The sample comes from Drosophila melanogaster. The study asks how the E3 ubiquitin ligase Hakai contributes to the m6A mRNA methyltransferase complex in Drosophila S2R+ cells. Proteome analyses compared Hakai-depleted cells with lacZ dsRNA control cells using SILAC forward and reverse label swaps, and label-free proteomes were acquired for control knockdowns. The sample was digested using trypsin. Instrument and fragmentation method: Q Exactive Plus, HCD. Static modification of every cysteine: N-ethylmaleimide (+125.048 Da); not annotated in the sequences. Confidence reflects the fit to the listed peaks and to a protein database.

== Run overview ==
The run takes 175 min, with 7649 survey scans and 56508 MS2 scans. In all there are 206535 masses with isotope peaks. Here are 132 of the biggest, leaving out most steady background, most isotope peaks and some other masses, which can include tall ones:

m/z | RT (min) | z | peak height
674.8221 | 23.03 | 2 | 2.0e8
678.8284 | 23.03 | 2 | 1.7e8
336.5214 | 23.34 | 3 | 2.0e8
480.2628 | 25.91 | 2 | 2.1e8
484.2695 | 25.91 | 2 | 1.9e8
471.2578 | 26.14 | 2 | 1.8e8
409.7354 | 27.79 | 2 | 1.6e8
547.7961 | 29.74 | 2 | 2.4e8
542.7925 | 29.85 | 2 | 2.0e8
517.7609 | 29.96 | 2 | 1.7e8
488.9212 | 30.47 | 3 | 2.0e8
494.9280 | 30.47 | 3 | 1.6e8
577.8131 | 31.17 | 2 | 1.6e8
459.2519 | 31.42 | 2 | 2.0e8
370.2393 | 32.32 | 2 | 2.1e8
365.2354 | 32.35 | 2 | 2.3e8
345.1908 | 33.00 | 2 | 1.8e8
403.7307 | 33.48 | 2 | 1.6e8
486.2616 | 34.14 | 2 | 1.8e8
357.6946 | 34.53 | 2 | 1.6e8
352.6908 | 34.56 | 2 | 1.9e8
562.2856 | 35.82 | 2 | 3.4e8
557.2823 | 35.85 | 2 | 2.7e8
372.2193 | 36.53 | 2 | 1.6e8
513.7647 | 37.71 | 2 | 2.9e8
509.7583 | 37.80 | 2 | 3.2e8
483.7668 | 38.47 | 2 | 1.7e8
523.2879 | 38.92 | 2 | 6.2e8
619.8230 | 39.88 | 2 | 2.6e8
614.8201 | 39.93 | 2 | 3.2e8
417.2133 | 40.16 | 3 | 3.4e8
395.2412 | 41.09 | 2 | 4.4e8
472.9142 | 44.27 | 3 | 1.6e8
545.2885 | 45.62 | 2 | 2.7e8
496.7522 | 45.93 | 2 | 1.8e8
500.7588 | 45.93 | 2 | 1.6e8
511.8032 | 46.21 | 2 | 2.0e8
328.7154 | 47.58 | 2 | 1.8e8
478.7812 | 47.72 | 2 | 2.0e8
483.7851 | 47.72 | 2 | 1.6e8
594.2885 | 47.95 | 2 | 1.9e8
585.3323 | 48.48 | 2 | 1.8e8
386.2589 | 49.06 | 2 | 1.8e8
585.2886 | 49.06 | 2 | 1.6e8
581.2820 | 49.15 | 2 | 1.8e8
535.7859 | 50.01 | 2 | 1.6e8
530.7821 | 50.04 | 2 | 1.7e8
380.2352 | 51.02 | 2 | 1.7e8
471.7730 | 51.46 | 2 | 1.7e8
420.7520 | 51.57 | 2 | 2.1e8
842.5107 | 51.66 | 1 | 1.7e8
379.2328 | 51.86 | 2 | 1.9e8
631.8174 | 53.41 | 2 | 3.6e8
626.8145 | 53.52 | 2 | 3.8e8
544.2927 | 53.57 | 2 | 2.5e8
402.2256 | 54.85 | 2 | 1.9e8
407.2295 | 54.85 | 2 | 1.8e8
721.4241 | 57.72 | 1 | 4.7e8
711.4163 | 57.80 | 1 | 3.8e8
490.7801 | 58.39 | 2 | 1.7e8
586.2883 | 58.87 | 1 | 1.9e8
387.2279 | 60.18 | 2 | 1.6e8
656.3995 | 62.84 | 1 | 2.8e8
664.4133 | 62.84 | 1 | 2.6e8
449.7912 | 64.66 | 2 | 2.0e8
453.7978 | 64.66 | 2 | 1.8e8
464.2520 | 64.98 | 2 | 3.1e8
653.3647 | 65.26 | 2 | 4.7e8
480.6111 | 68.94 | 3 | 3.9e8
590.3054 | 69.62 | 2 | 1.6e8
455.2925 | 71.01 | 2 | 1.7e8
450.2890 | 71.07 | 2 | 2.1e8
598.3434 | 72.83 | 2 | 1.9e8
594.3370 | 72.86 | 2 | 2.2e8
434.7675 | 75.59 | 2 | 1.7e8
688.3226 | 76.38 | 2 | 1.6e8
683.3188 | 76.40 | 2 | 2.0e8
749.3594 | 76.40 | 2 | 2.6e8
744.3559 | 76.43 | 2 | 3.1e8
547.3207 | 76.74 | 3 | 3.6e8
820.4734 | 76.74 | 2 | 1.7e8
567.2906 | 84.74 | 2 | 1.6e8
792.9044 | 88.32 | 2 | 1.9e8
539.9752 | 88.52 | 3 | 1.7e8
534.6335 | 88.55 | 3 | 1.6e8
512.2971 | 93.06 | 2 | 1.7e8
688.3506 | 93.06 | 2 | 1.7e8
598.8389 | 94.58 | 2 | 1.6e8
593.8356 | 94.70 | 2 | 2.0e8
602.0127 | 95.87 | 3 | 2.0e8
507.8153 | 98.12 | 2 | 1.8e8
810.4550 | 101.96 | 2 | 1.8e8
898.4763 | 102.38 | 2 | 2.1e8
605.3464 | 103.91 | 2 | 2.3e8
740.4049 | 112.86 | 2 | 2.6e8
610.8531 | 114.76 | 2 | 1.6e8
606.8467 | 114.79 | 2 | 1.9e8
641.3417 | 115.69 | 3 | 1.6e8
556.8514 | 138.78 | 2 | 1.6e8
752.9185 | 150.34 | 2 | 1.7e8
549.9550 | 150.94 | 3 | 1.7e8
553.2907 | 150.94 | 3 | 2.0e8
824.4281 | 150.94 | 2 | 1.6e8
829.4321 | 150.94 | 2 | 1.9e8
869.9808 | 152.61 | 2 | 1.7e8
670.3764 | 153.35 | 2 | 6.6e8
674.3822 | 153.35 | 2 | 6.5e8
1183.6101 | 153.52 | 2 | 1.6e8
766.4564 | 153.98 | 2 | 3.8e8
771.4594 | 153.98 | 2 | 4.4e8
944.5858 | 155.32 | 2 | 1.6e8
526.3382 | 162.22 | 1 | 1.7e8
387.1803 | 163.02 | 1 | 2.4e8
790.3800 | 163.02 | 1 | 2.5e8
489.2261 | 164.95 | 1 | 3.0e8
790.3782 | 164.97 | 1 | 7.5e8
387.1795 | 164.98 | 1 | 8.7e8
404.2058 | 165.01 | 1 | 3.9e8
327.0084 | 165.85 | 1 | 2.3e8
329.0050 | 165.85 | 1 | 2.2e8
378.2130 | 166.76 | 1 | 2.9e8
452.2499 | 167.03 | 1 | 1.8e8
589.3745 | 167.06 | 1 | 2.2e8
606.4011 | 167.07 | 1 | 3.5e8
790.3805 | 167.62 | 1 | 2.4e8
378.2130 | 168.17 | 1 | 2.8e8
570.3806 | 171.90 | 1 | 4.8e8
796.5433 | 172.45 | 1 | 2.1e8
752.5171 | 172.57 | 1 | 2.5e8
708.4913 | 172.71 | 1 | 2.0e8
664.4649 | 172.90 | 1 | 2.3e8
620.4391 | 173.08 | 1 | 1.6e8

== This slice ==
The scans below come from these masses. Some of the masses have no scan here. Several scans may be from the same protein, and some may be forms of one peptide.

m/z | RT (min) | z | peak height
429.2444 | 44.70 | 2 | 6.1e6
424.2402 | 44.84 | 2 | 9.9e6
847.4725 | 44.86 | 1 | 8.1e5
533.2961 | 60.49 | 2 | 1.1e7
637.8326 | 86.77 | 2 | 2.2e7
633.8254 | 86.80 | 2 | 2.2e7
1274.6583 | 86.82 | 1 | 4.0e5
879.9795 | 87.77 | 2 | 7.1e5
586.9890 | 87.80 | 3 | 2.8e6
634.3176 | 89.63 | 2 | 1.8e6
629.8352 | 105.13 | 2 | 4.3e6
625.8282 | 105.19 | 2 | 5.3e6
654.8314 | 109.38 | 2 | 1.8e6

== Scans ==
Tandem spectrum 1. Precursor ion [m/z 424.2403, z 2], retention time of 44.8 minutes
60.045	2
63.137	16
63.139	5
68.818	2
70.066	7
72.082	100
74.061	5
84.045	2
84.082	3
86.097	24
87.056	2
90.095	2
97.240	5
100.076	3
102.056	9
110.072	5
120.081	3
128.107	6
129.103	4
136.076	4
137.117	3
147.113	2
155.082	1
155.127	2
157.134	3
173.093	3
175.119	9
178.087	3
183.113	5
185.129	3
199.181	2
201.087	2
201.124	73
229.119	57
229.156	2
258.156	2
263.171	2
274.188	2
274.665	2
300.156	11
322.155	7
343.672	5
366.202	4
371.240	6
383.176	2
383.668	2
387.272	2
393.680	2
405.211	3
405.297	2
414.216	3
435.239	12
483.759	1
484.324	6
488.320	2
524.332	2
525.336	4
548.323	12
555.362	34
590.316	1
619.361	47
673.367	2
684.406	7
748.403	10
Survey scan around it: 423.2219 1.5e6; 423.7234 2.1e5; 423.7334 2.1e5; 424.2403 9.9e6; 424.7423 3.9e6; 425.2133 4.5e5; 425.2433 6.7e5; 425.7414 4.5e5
Annotated peaks: 175.119 y_1 +R | 322.155 y_2 +M[Oxidation] | 435.239 y_3 +L | 548.323 y_4 +L | 274.665 y_4 2+ | 619.361 y_5 +A | 748.403 y_6 +E | 229.119 b_2 +VE | 300.156 b_3 +A | 258.156 y_2-CH4SO | 371.240 y_3-CH4SO | 484.324 y_4-CH4SO | 555.362 y_5-CH4SO | 684.406 y_6-CH4SO | 201.124 a_2 | 157.134 AL-CO internal | 173.093 EA-CO internal | 185.129 AL internal | 201.087 EA internal | 72.082 imm(V) | 84.045 imm(E-H2O) | 86.097 imm(L/I) | 102.056 imm(E)
Candidate: VEALLM[Oxidation]R
Match probability: 95%
Source protein: RE66761p (Tom70, Q8MT29)

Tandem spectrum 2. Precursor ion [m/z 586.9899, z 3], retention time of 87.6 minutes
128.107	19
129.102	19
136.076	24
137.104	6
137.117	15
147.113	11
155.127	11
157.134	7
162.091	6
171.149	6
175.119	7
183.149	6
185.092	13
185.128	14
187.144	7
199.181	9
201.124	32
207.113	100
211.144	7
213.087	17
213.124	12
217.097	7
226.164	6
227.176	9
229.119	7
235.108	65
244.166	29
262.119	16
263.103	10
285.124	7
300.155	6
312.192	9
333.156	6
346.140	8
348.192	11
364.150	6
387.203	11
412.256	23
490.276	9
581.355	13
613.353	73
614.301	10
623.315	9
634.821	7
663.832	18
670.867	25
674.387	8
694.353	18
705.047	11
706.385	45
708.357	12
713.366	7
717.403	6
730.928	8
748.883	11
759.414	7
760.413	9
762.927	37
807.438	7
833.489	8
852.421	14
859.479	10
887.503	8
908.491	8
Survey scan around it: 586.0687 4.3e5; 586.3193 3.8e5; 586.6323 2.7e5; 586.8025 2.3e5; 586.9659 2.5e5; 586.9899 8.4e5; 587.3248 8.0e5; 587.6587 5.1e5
Annotated peaks: 147.113 y_1 +K | 244.166 y_2 +P | 412.256 y_4 +PA | 887.503 y_8 | 613.353 y_11 2+ +PLQ | 670.867 y_12 2+ +D | 706.385 y_13 2+ +A | 762.927 y_14 2+ +I | 235.108 b_2 +SF | 348.192 b_3 +I | 129.102 y_1-H2O | 581.355 y_11-CH4SO 2+ | 674.387 y_13-CH4SO 2+ | 730.928 y_14-CH4SO 2+ | 217.097 b_2-H2O | 207.113 a_2 | 157.134 IA-CO internal | 183.149 PL-CO internal | 185.092 DP-CO internal | 185.128 IA internal | 211.144 PL internal | 213.087 DP internal | 300.155 IAD internal
Candidate: SFIADPLQTM[Oxidation]KVPAPK
Match probability: 99%
Source protein: RE66761p (Tom70, Q8MT29)

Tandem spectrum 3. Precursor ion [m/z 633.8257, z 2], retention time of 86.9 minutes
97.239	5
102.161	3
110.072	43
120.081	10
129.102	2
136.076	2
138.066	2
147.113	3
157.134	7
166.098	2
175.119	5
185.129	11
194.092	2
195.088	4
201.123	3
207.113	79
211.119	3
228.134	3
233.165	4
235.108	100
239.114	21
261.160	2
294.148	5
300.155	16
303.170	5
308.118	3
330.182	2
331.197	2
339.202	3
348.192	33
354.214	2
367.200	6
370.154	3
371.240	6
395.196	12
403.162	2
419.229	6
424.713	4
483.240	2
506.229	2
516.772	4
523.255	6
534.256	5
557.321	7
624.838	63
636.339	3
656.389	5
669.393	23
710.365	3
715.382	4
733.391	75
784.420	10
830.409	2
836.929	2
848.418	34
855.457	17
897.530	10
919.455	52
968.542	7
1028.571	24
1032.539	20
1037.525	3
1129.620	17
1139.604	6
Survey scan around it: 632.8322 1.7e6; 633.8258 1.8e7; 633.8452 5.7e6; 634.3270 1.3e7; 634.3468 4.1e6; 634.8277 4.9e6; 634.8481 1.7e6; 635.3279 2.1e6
Against scan 2, the neutral mass is about 492.31 Da lighter. Recurring here: scan 2's b_2, b_3 and y_1. Moved by the same mass, divided by the ion's charge: that scan's y_8 to 395.196 (y_3 here), y_11 2+ to 367.200 (y_6 2+ here), y_12 2+ to 424.713 (y_7 2+ here), y_14 2+ to 516.772 (y_9 2+ here).
Annotated peaks: 147.113 y_1 +K | 294.148 y_2 +M[Oxidation] | 395.196 y_3 +T | 523.255 y_4 +Q | 636.339 y_5 +L | 733.391 y_6 +P | 367.200 y_6 2+ | 848.418 y_7 +D | 424.713 y_7 2+ | 919.455 y_8 +A | 1032.539 y_9 +I | 516.772 y_9 2+ | 235.108 b_2 +SF | 348.192 b_3 +I | 419.229 b_4 +A | 534.256 b_5 +D | 129.102 y_1-H2O | 331.197 y_3-CH4SO | 506.229 y_4-NH3 | 669.393 y_6-CH4SO | 715.382 y_6-H2O | 784.420 y_7-CH4SO | 830.409 y_7-H2O | 855.457 y_8-CH4SO | 968.542 y_9-CH4SO | 330.182 b_3-H2O | 207.113 a_2 | 157.134 IA-CO internal | 185.129 IA internal | 233.165 FI-CO internal | 261.160 FI internal | 300.155 IAD internal | 339.202 PLQ internal | 120.081 imm(F)
Candidate: SFIADPLQTM[Oxidation]K
Match probability: 99%
Source protein: RE66761p (Tom70, Q8MT29)

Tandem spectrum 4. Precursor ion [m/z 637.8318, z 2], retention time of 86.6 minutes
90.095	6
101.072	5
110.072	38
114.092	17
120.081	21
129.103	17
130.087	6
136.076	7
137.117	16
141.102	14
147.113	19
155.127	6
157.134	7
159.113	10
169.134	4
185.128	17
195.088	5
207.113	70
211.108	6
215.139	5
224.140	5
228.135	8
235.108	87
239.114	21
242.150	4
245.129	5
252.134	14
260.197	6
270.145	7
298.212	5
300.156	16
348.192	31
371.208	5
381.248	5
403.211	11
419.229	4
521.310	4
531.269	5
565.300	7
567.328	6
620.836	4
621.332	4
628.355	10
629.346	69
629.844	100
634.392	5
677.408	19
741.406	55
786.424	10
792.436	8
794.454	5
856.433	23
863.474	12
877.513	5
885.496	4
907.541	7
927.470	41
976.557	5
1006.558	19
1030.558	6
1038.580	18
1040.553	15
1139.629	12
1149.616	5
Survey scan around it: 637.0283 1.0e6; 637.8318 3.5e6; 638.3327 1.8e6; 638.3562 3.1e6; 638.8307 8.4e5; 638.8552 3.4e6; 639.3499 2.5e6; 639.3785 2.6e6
Compared with scan 3, the neutral mass is about 8.01 Da heavier. The peaks in common include scan 3's b_2, b_3 and b_4. Shifted by that mass, divided by the ion's charge: scan 3's y_1 to 155.127, y_3 to 403.211, y_4 to 531.269, y_6 to 741.406, y_6 2+ to 371.208.
Annotated peaks: 155.127 y_1 +K[Label:13C(6)15N(2)] | 403.211 y_3 +TM[Oxidation] | 531.269 y_4 +Q | 741.406 y_6 +PL | 371.208 y_6 2+ | 856.433 y_7 +D | 927.470 y_8 +A | 1040.553 y_9 +I | 235.108 b_2 +SF | 348.192 b_3 +I | 419.229 b_4 +A | 137.117 y_1-H2O | 677.408 y_6-CH4SO | 792.436 y_7-CH4SO | 863.474 y_8-CH4SO | 976.557 y_9-CH4SO | 207.113 a_2 | 300.156 IAD internal | 101.072 imm(Q) | 120.081 imm(F)
Candidate: SFIADPLQTM[Oxidation]K[Label:13C(6)15N(2)]
Match probability: 99%
Source protein: RE66761p (Tom70, Q8MT29)

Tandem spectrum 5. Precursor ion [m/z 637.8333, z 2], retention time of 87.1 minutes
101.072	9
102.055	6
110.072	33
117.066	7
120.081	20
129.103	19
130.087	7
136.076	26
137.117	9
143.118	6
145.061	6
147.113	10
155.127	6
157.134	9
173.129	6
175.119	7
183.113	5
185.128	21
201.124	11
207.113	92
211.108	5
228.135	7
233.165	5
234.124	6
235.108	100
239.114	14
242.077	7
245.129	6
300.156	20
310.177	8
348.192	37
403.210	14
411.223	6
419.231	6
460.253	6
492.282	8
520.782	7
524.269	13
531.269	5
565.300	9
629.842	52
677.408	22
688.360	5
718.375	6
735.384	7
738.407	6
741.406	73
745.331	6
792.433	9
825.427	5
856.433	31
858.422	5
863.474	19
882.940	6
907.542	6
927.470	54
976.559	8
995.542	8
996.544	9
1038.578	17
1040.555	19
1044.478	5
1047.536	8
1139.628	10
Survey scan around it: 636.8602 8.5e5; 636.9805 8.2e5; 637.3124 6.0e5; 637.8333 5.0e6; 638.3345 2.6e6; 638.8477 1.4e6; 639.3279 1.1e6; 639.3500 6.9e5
Same precursor as scan 4 and at about the same time. Recurring here: scan 4's b_4, y_1, y_3, y_4, y_6, y_7, y_8 and y_9.
Annotated peaks: 155.127 y_1 +K[Label:13C(6)15N(2)] | 403.210 y_3 +TM[Oxidation] | 531.269 y_4 +Q | 741.406 y_6 +PL | 856.433 y_7 +D | 927.470 y_8 +A | 1040.555 y_9 +I | 520.782 y_9 2+ | 235.108 b_2 +SF | 348.192 b_3 +I | 419.231 b_4 +A | 137.117 y_1-H2O | 677.408 y_6-CH4SO | 792.433 y_7-CH4SO | 863.474 y_8-CH4SO | 976.559 y_9-CH4SO | 207.113 a_2 | 157.134 IA-CO internal | 185.128 IA internal | 300.156 IAD internal | 101.072 imm(Q) | 120.081 imm(F)
Candidate: SFIADPLQTM[Oxidation]K[Label:13C(6)15N(2)]
Match probability: 99%
Source protein: RE66761p (Tom70, Q8MT29)

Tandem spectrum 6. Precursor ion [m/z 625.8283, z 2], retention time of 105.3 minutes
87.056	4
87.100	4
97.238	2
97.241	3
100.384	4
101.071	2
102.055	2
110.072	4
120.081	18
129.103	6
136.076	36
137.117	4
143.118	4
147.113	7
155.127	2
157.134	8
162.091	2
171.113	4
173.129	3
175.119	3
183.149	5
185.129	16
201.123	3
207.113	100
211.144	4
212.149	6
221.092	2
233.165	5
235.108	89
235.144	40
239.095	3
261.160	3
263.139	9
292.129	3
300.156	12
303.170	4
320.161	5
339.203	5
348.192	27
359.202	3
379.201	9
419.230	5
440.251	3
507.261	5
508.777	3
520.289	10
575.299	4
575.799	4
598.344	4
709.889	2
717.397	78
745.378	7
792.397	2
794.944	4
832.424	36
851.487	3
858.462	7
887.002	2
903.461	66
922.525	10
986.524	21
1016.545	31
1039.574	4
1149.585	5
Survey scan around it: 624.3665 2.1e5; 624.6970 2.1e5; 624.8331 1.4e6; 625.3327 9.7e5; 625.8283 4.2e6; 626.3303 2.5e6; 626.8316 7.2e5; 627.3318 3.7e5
Relative to scan 3, this peptide measures about 15.99 Da lighter. Recurring here: scan 3's b_2, b_3, b_4 and y_1. Shifted by that mass, divided by the ion's charge: that scan's y_3 to 379.201, y_4 to 507.261, y_6 to 717.397, y_6 2+ to 359.202, y_7 to 832.424.
Annotated peaks: 147.113 y_1 +K | 379.201 y_3 +TM | 507.261 y_4 +Q | 717.397 y_6 +PL | 359.202 y_6 2+ | 832.424 y_7 +D | 903.461 y_8 +A | 1016.545 y_9 +I | 508.777 y_9 2+ | 235.108 b_2 +SF | 348.192 b_3 +I | 419.230 b_4 +A | 129.103 y_1-H2O | 207.113 a_2 | 157.134 IA-CO internal | 183.149 PL-CO internal | 185.129 IA internal | 211.144 PL internal | 233.165 FI-CO internal | 261.160 FI internal | 300.156 IAD internal | 339.203 PLQ internal | 440.251 PLQT internal | 101.071 imm(Q) | 120.081 imm(F)
Candidate: SFIADPLQTMK
Match probability: 99%
Source protein: RE66761p (Tom70, Q8MT29)

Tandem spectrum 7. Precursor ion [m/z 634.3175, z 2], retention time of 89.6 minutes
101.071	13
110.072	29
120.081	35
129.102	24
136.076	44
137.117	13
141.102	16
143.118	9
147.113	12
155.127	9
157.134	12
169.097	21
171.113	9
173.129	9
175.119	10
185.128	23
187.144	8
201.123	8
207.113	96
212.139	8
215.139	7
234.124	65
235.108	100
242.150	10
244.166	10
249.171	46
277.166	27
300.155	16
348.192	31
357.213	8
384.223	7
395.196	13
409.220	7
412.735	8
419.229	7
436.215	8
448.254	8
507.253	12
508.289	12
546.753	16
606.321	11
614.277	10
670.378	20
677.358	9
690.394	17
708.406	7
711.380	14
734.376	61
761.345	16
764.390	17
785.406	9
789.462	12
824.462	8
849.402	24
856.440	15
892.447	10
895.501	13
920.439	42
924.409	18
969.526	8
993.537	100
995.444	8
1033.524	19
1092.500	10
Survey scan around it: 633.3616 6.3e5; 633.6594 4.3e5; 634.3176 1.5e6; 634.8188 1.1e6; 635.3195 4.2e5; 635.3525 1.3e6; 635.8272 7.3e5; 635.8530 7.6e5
Compared with scan 3, the neutral mass is about 0.98 Da heavier. Shared peaks include that scan's b_2, b_3, b_4, y_1 and y_3. Moved by the same mass: that scan's y_6 to 734.376, y_7 to 849.402, y_8 to 920.439, y_9 to 1033.524.
Annotated peaks: 147.113 y_1 +K | 395.196 y_3 +TM[Oxidation] | 734.376 y_6 +PLQ[Deamidated] | 849.402 y_7 +D | 920.439 y_8 +A | 1033.524 y_9 +I | 235.108 b_2 +SF | 348.192 b_3 +I | 419.229 b_4 +A | 129.102 y_1-H2O | 670.378 y_6-CH4SO | 785.406 y_7-CH4SO | 856.440 y_8-CH4SO | 969.526 y_9-CH4SO | 207.113 a_2 | 300.155 IAD internal | 120.081 imm(F)
Candidate: SFIADPLQ[Deamidated]TM[Oxidation]K
Match probability: 95%
Source protein: RE66761p (Tom70, Q8MT29)

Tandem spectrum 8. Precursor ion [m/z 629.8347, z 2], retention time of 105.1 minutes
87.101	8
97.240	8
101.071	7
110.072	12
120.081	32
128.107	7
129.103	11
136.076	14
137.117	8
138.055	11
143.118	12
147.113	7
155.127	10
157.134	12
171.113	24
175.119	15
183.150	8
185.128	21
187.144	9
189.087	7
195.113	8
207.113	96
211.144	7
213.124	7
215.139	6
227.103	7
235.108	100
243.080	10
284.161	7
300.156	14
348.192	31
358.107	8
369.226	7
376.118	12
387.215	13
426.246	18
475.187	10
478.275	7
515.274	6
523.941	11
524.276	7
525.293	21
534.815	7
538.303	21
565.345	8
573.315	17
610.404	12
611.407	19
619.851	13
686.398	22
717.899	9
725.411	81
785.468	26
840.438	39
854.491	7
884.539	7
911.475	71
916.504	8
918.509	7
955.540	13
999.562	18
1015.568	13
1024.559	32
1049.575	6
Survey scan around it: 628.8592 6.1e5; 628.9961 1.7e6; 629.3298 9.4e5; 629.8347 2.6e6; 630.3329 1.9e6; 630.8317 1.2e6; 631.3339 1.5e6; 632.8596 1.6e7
Compared with scan 6, the neutral mass is about 8.01 Da heavier. Recurring here: that scan's b_2 and b_3. Shifted by that mass: scan 6's y_1 to 155.127, y_3 to 387.215, y_4 to 515.274, y_6 to 725.411, y_7 to 840.438.
Annotated peaks: 155.127 y_1 +K[Label:13C(6)15N(2)] | 387.215 y_3 +TM | 515.274 y_4 +Q | 725.411 y_6 +PL | 840.438 y_7 +D | 911.475 y_8 +A | 1024.559 y_9 +I | 235.108 b_2 +SF | 348.192 b_3 +I | 137.117 y_1-H2O | 207.113 a_2 | 157.134 IA-CO internal | 183.150 PL-CO internal | 185.128 IA internal | 211.144 PL internal | 300.156 IAD internal | 101.071 imm(Q) | 120.081 imm(F)
Candidate: SFIADPLQTMK[Label:13C(6)15N(2)]
Match probability: 99%
Source protein: RE66761p (Tom70, Q8MT29)

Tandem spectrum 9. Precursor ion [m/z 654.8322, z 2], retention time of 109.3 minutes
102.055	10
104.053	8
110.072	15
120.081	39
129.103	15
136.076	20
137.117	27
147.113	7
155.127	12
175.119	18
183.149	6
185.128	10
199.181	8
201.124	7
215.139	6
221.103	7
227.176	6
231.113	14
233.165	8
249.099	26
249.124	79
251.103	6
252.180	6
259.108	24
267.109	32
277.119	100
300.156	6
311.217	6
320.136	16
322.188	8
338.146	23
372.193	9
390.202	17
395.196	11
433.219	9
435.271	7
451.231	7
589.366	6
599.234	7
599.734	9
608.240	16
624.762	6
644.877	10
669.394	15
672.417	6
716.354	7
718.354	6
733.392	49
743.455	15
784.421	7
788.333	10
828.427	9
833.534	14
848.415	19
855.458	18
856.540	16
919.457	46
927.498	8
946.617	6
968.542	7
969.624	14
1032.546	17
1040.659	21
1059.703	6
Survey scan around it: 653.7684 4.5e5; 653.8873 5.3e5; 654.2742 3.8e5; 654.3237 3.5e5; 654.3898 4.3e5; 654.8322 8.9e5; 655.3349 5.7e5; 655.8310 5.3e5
Against scan 3, the neutral mass is about 42.01 Da heavier. Recurring here: scan 3's y_1, y_3, y_6, y_7, y_8 and y_9. Shifted by that mass: that scan's b_2 to 277.119, b_3 to 390.202.
Annotated peaks: 147.113 y_1 +K | 395.196 y_3 +TM[Oxidation] | 733.392 y_6 +PLQ | 848.415 y_7 +D | 919.457 y_8 +A | 1032.546 y_9 +I | 277.119 b_2 +[Acetyl]-SF | 390.202 b_3 +I | 129.103 y_1-H2O | 669.394 y_6-CH4SO | 784.421 y_7-CH4SO | 855.458 y_8-CH4SO | 451.231 y_8-H2O 2+ | 968.542 y_9-CH4SO | 259.108 b_2-H2O | 372.193 b_3-H2O | 102.055 a_1 | 249.124 a_2 | 185.128 IA internal | 300.156 IAD internal | 104.053 imm(M) | 120.081 imm(F)
Candidate: [Acetyl]-SFIADPLQTM[Oxidation]K
Match probability: 75%
Source protein: RE66761p (Tom70, Q8MT29), if the peptide is right

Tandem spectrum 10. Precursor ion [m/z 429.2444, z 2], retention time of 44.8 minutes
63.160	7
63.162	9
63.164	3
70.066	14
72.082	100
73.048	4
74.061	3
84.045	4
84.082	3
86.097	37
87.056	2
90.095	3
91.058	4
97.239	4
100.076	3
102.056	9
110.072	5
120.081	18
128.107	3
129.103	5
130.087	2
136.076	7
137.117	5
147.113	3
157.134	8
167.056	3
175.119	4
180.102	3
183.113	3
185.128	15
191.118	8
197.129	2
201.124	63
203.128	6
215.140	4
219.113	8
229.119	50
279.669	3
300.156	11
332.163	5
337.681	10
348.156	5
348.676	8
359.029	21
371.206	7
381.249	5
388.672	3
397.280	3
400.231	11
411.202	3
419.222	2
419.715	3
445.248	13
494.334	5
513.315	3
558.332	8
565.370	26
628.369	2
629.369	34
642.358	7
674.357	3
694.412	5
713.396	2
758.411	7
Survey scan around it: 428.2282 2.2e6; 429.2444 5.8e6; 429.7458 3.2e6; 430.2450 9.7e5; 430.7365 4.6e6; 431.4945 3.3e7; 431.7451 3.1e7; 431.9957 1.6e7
Relative to scan 1, the neutral mass is about 10.01 Da heavier. Recurring here: that scan's b_2 and b_3. Shifted by that mass, divided by the ion's charge: that scan's y_1 to 185.128, y_2 to 332.163, y_3 to 445.248, y_4 to 558.332, y_4 2+ to 279.669.
Annotated peaks: 185.128 y_1 +R[Label:13C(6)15N(4)] | 332.163 y_2 +M[Oxidation] | 445.248 y_3 +L | 558.332 y_4 +L | 279.669 y_4 2+ | 629.369 y_5 +A | 758.411 y_6 +E | 229.119 b_2 +VE | 300.156 b_3 +A | 381.249 y_3-CH4SO | 494.334 y_4-CH4SO | 565.370 y_5-CH4SO | 694.412 y_6-CH4SO | 201.124 a_2 | 72.082 imm(V) | 84.045 imm(E-H2O) | 86.097 imm(L/I) | 102.056 imm(E)
Candidate: VEALLM[Oxidation]R[Label:13C(6)15N(4)]
Match probability: 99%
Source protein: RE66761p (Tom70, Q8MT29)

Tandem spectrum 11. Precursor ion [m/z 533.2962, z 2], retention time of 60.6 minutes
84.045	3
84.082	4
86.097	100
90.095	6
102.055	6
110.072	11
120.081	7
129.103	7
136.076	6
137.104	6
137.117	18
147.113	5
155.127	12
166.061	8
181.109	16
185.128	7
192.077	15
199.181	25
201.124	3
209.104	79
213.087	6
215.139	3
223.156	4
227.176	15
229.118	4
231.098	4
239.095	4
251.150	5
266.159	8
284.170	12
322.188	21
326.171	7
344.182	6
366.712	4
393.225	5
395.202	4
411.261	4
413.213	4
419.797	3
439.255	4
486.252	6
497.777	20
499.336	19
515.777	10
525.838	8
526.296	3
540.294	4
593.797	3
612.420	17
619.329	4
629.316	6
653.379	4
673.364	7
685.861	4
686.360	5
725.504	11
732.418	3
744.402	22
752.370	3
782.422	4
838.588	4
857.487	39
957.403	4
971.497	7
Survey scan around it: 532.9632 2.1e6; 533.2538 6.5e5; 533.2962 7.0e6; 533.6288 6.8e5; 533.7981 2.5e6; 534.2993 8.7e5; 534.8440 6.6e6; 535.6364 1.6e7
Annotated peaks: 155.127 y_1 +K[Label:13C(6)15N(2)] | 284.170 y_2 +E | 413.213 y_3 +E | 526.296 y_4 +L | 673.364 y_5 +F | 744.402 y_6 +A | 857.487 y_7 +L | 497.777 y_8 2+ +H | 209.104 b_2 +AH | 322.188 b_3 +L | 393.225 b_4 +A | 540.294 b_5 +F | 653.379 b_6 +L | 782.422 b_7 +E | 137.117 y_1-H2O | 266.159 y_2-H2O | 395.202 y_3-H2O | 181.109 a_2 | 185.128 LA internal | 223.156 HL-CO internal | 251.150 HL internal | 84.045 imm(E-H2O) | 86.097 imm(L/I) | 102.055 imm(E) | 110.072 imm(H) | 120.081 imm(F)
Candidate: AHLAFLEEK[Label:13C(6)15N(2)]
Match probability: 99%
Source protein: RE66761p (Tom70, Q8MT29)

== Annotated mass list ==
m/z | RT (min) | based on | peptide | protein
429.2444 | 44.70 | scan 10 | VEALLM[Oxidation]R[Label:13C(6)15N(4)] | Tom70
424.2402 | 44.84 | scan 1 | VEALLM[Oxidation]R | Tom70
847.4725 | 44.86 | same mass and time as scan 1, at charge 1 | VEALLM[Oxidation]R | Tom70
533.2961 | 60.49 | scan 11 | AHLAFLEEK[Label:13C(6)15N(2)] | Tom70
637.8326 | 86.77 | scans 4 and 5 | SFIADPLQTM[Oxidation]K[Label:13C(6)15N(2)] | Tom70
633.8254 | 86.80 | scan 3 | SFIADPLQTM[Oxidation]K | Tom70
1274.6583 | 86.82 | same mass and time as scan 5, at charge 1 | SFIADPLQTM[Oxidation]K[Label:13C(6)15N(2)] | Tom70
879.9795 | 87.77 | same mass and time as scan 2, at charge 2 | SFIADPLQTM[Oxidation]KVPAPK | Tom70
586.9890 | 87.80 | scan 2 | SFIADPLQTM[Oxidation]KVPAPK | Tom70
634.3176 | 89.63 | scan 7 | SFIADPLQ[Deamidated]TM[Oxidation]K | Tom70
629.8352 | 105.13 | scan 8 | SFIADPLQTMK[Label:13C(6)15N(2)] | Tom70
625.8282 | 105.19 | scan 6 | SFIADPLQTMK | Tom70
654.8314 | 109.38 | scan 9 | [Acetyl]-SFIADPLQTM[Oxidation]K (uncertain) | Tom70, if the peptide is right

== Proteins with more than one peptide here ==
- Scans 1, 2, 3, 4, 5, 6, 7, 8, 10 and 11: 4 peptides of RE66761p (Tom70, Q8MT29). These scans cover residues 239-254, 265-273 and 296-302 of its 589 residues. Scan 9 may belong here too.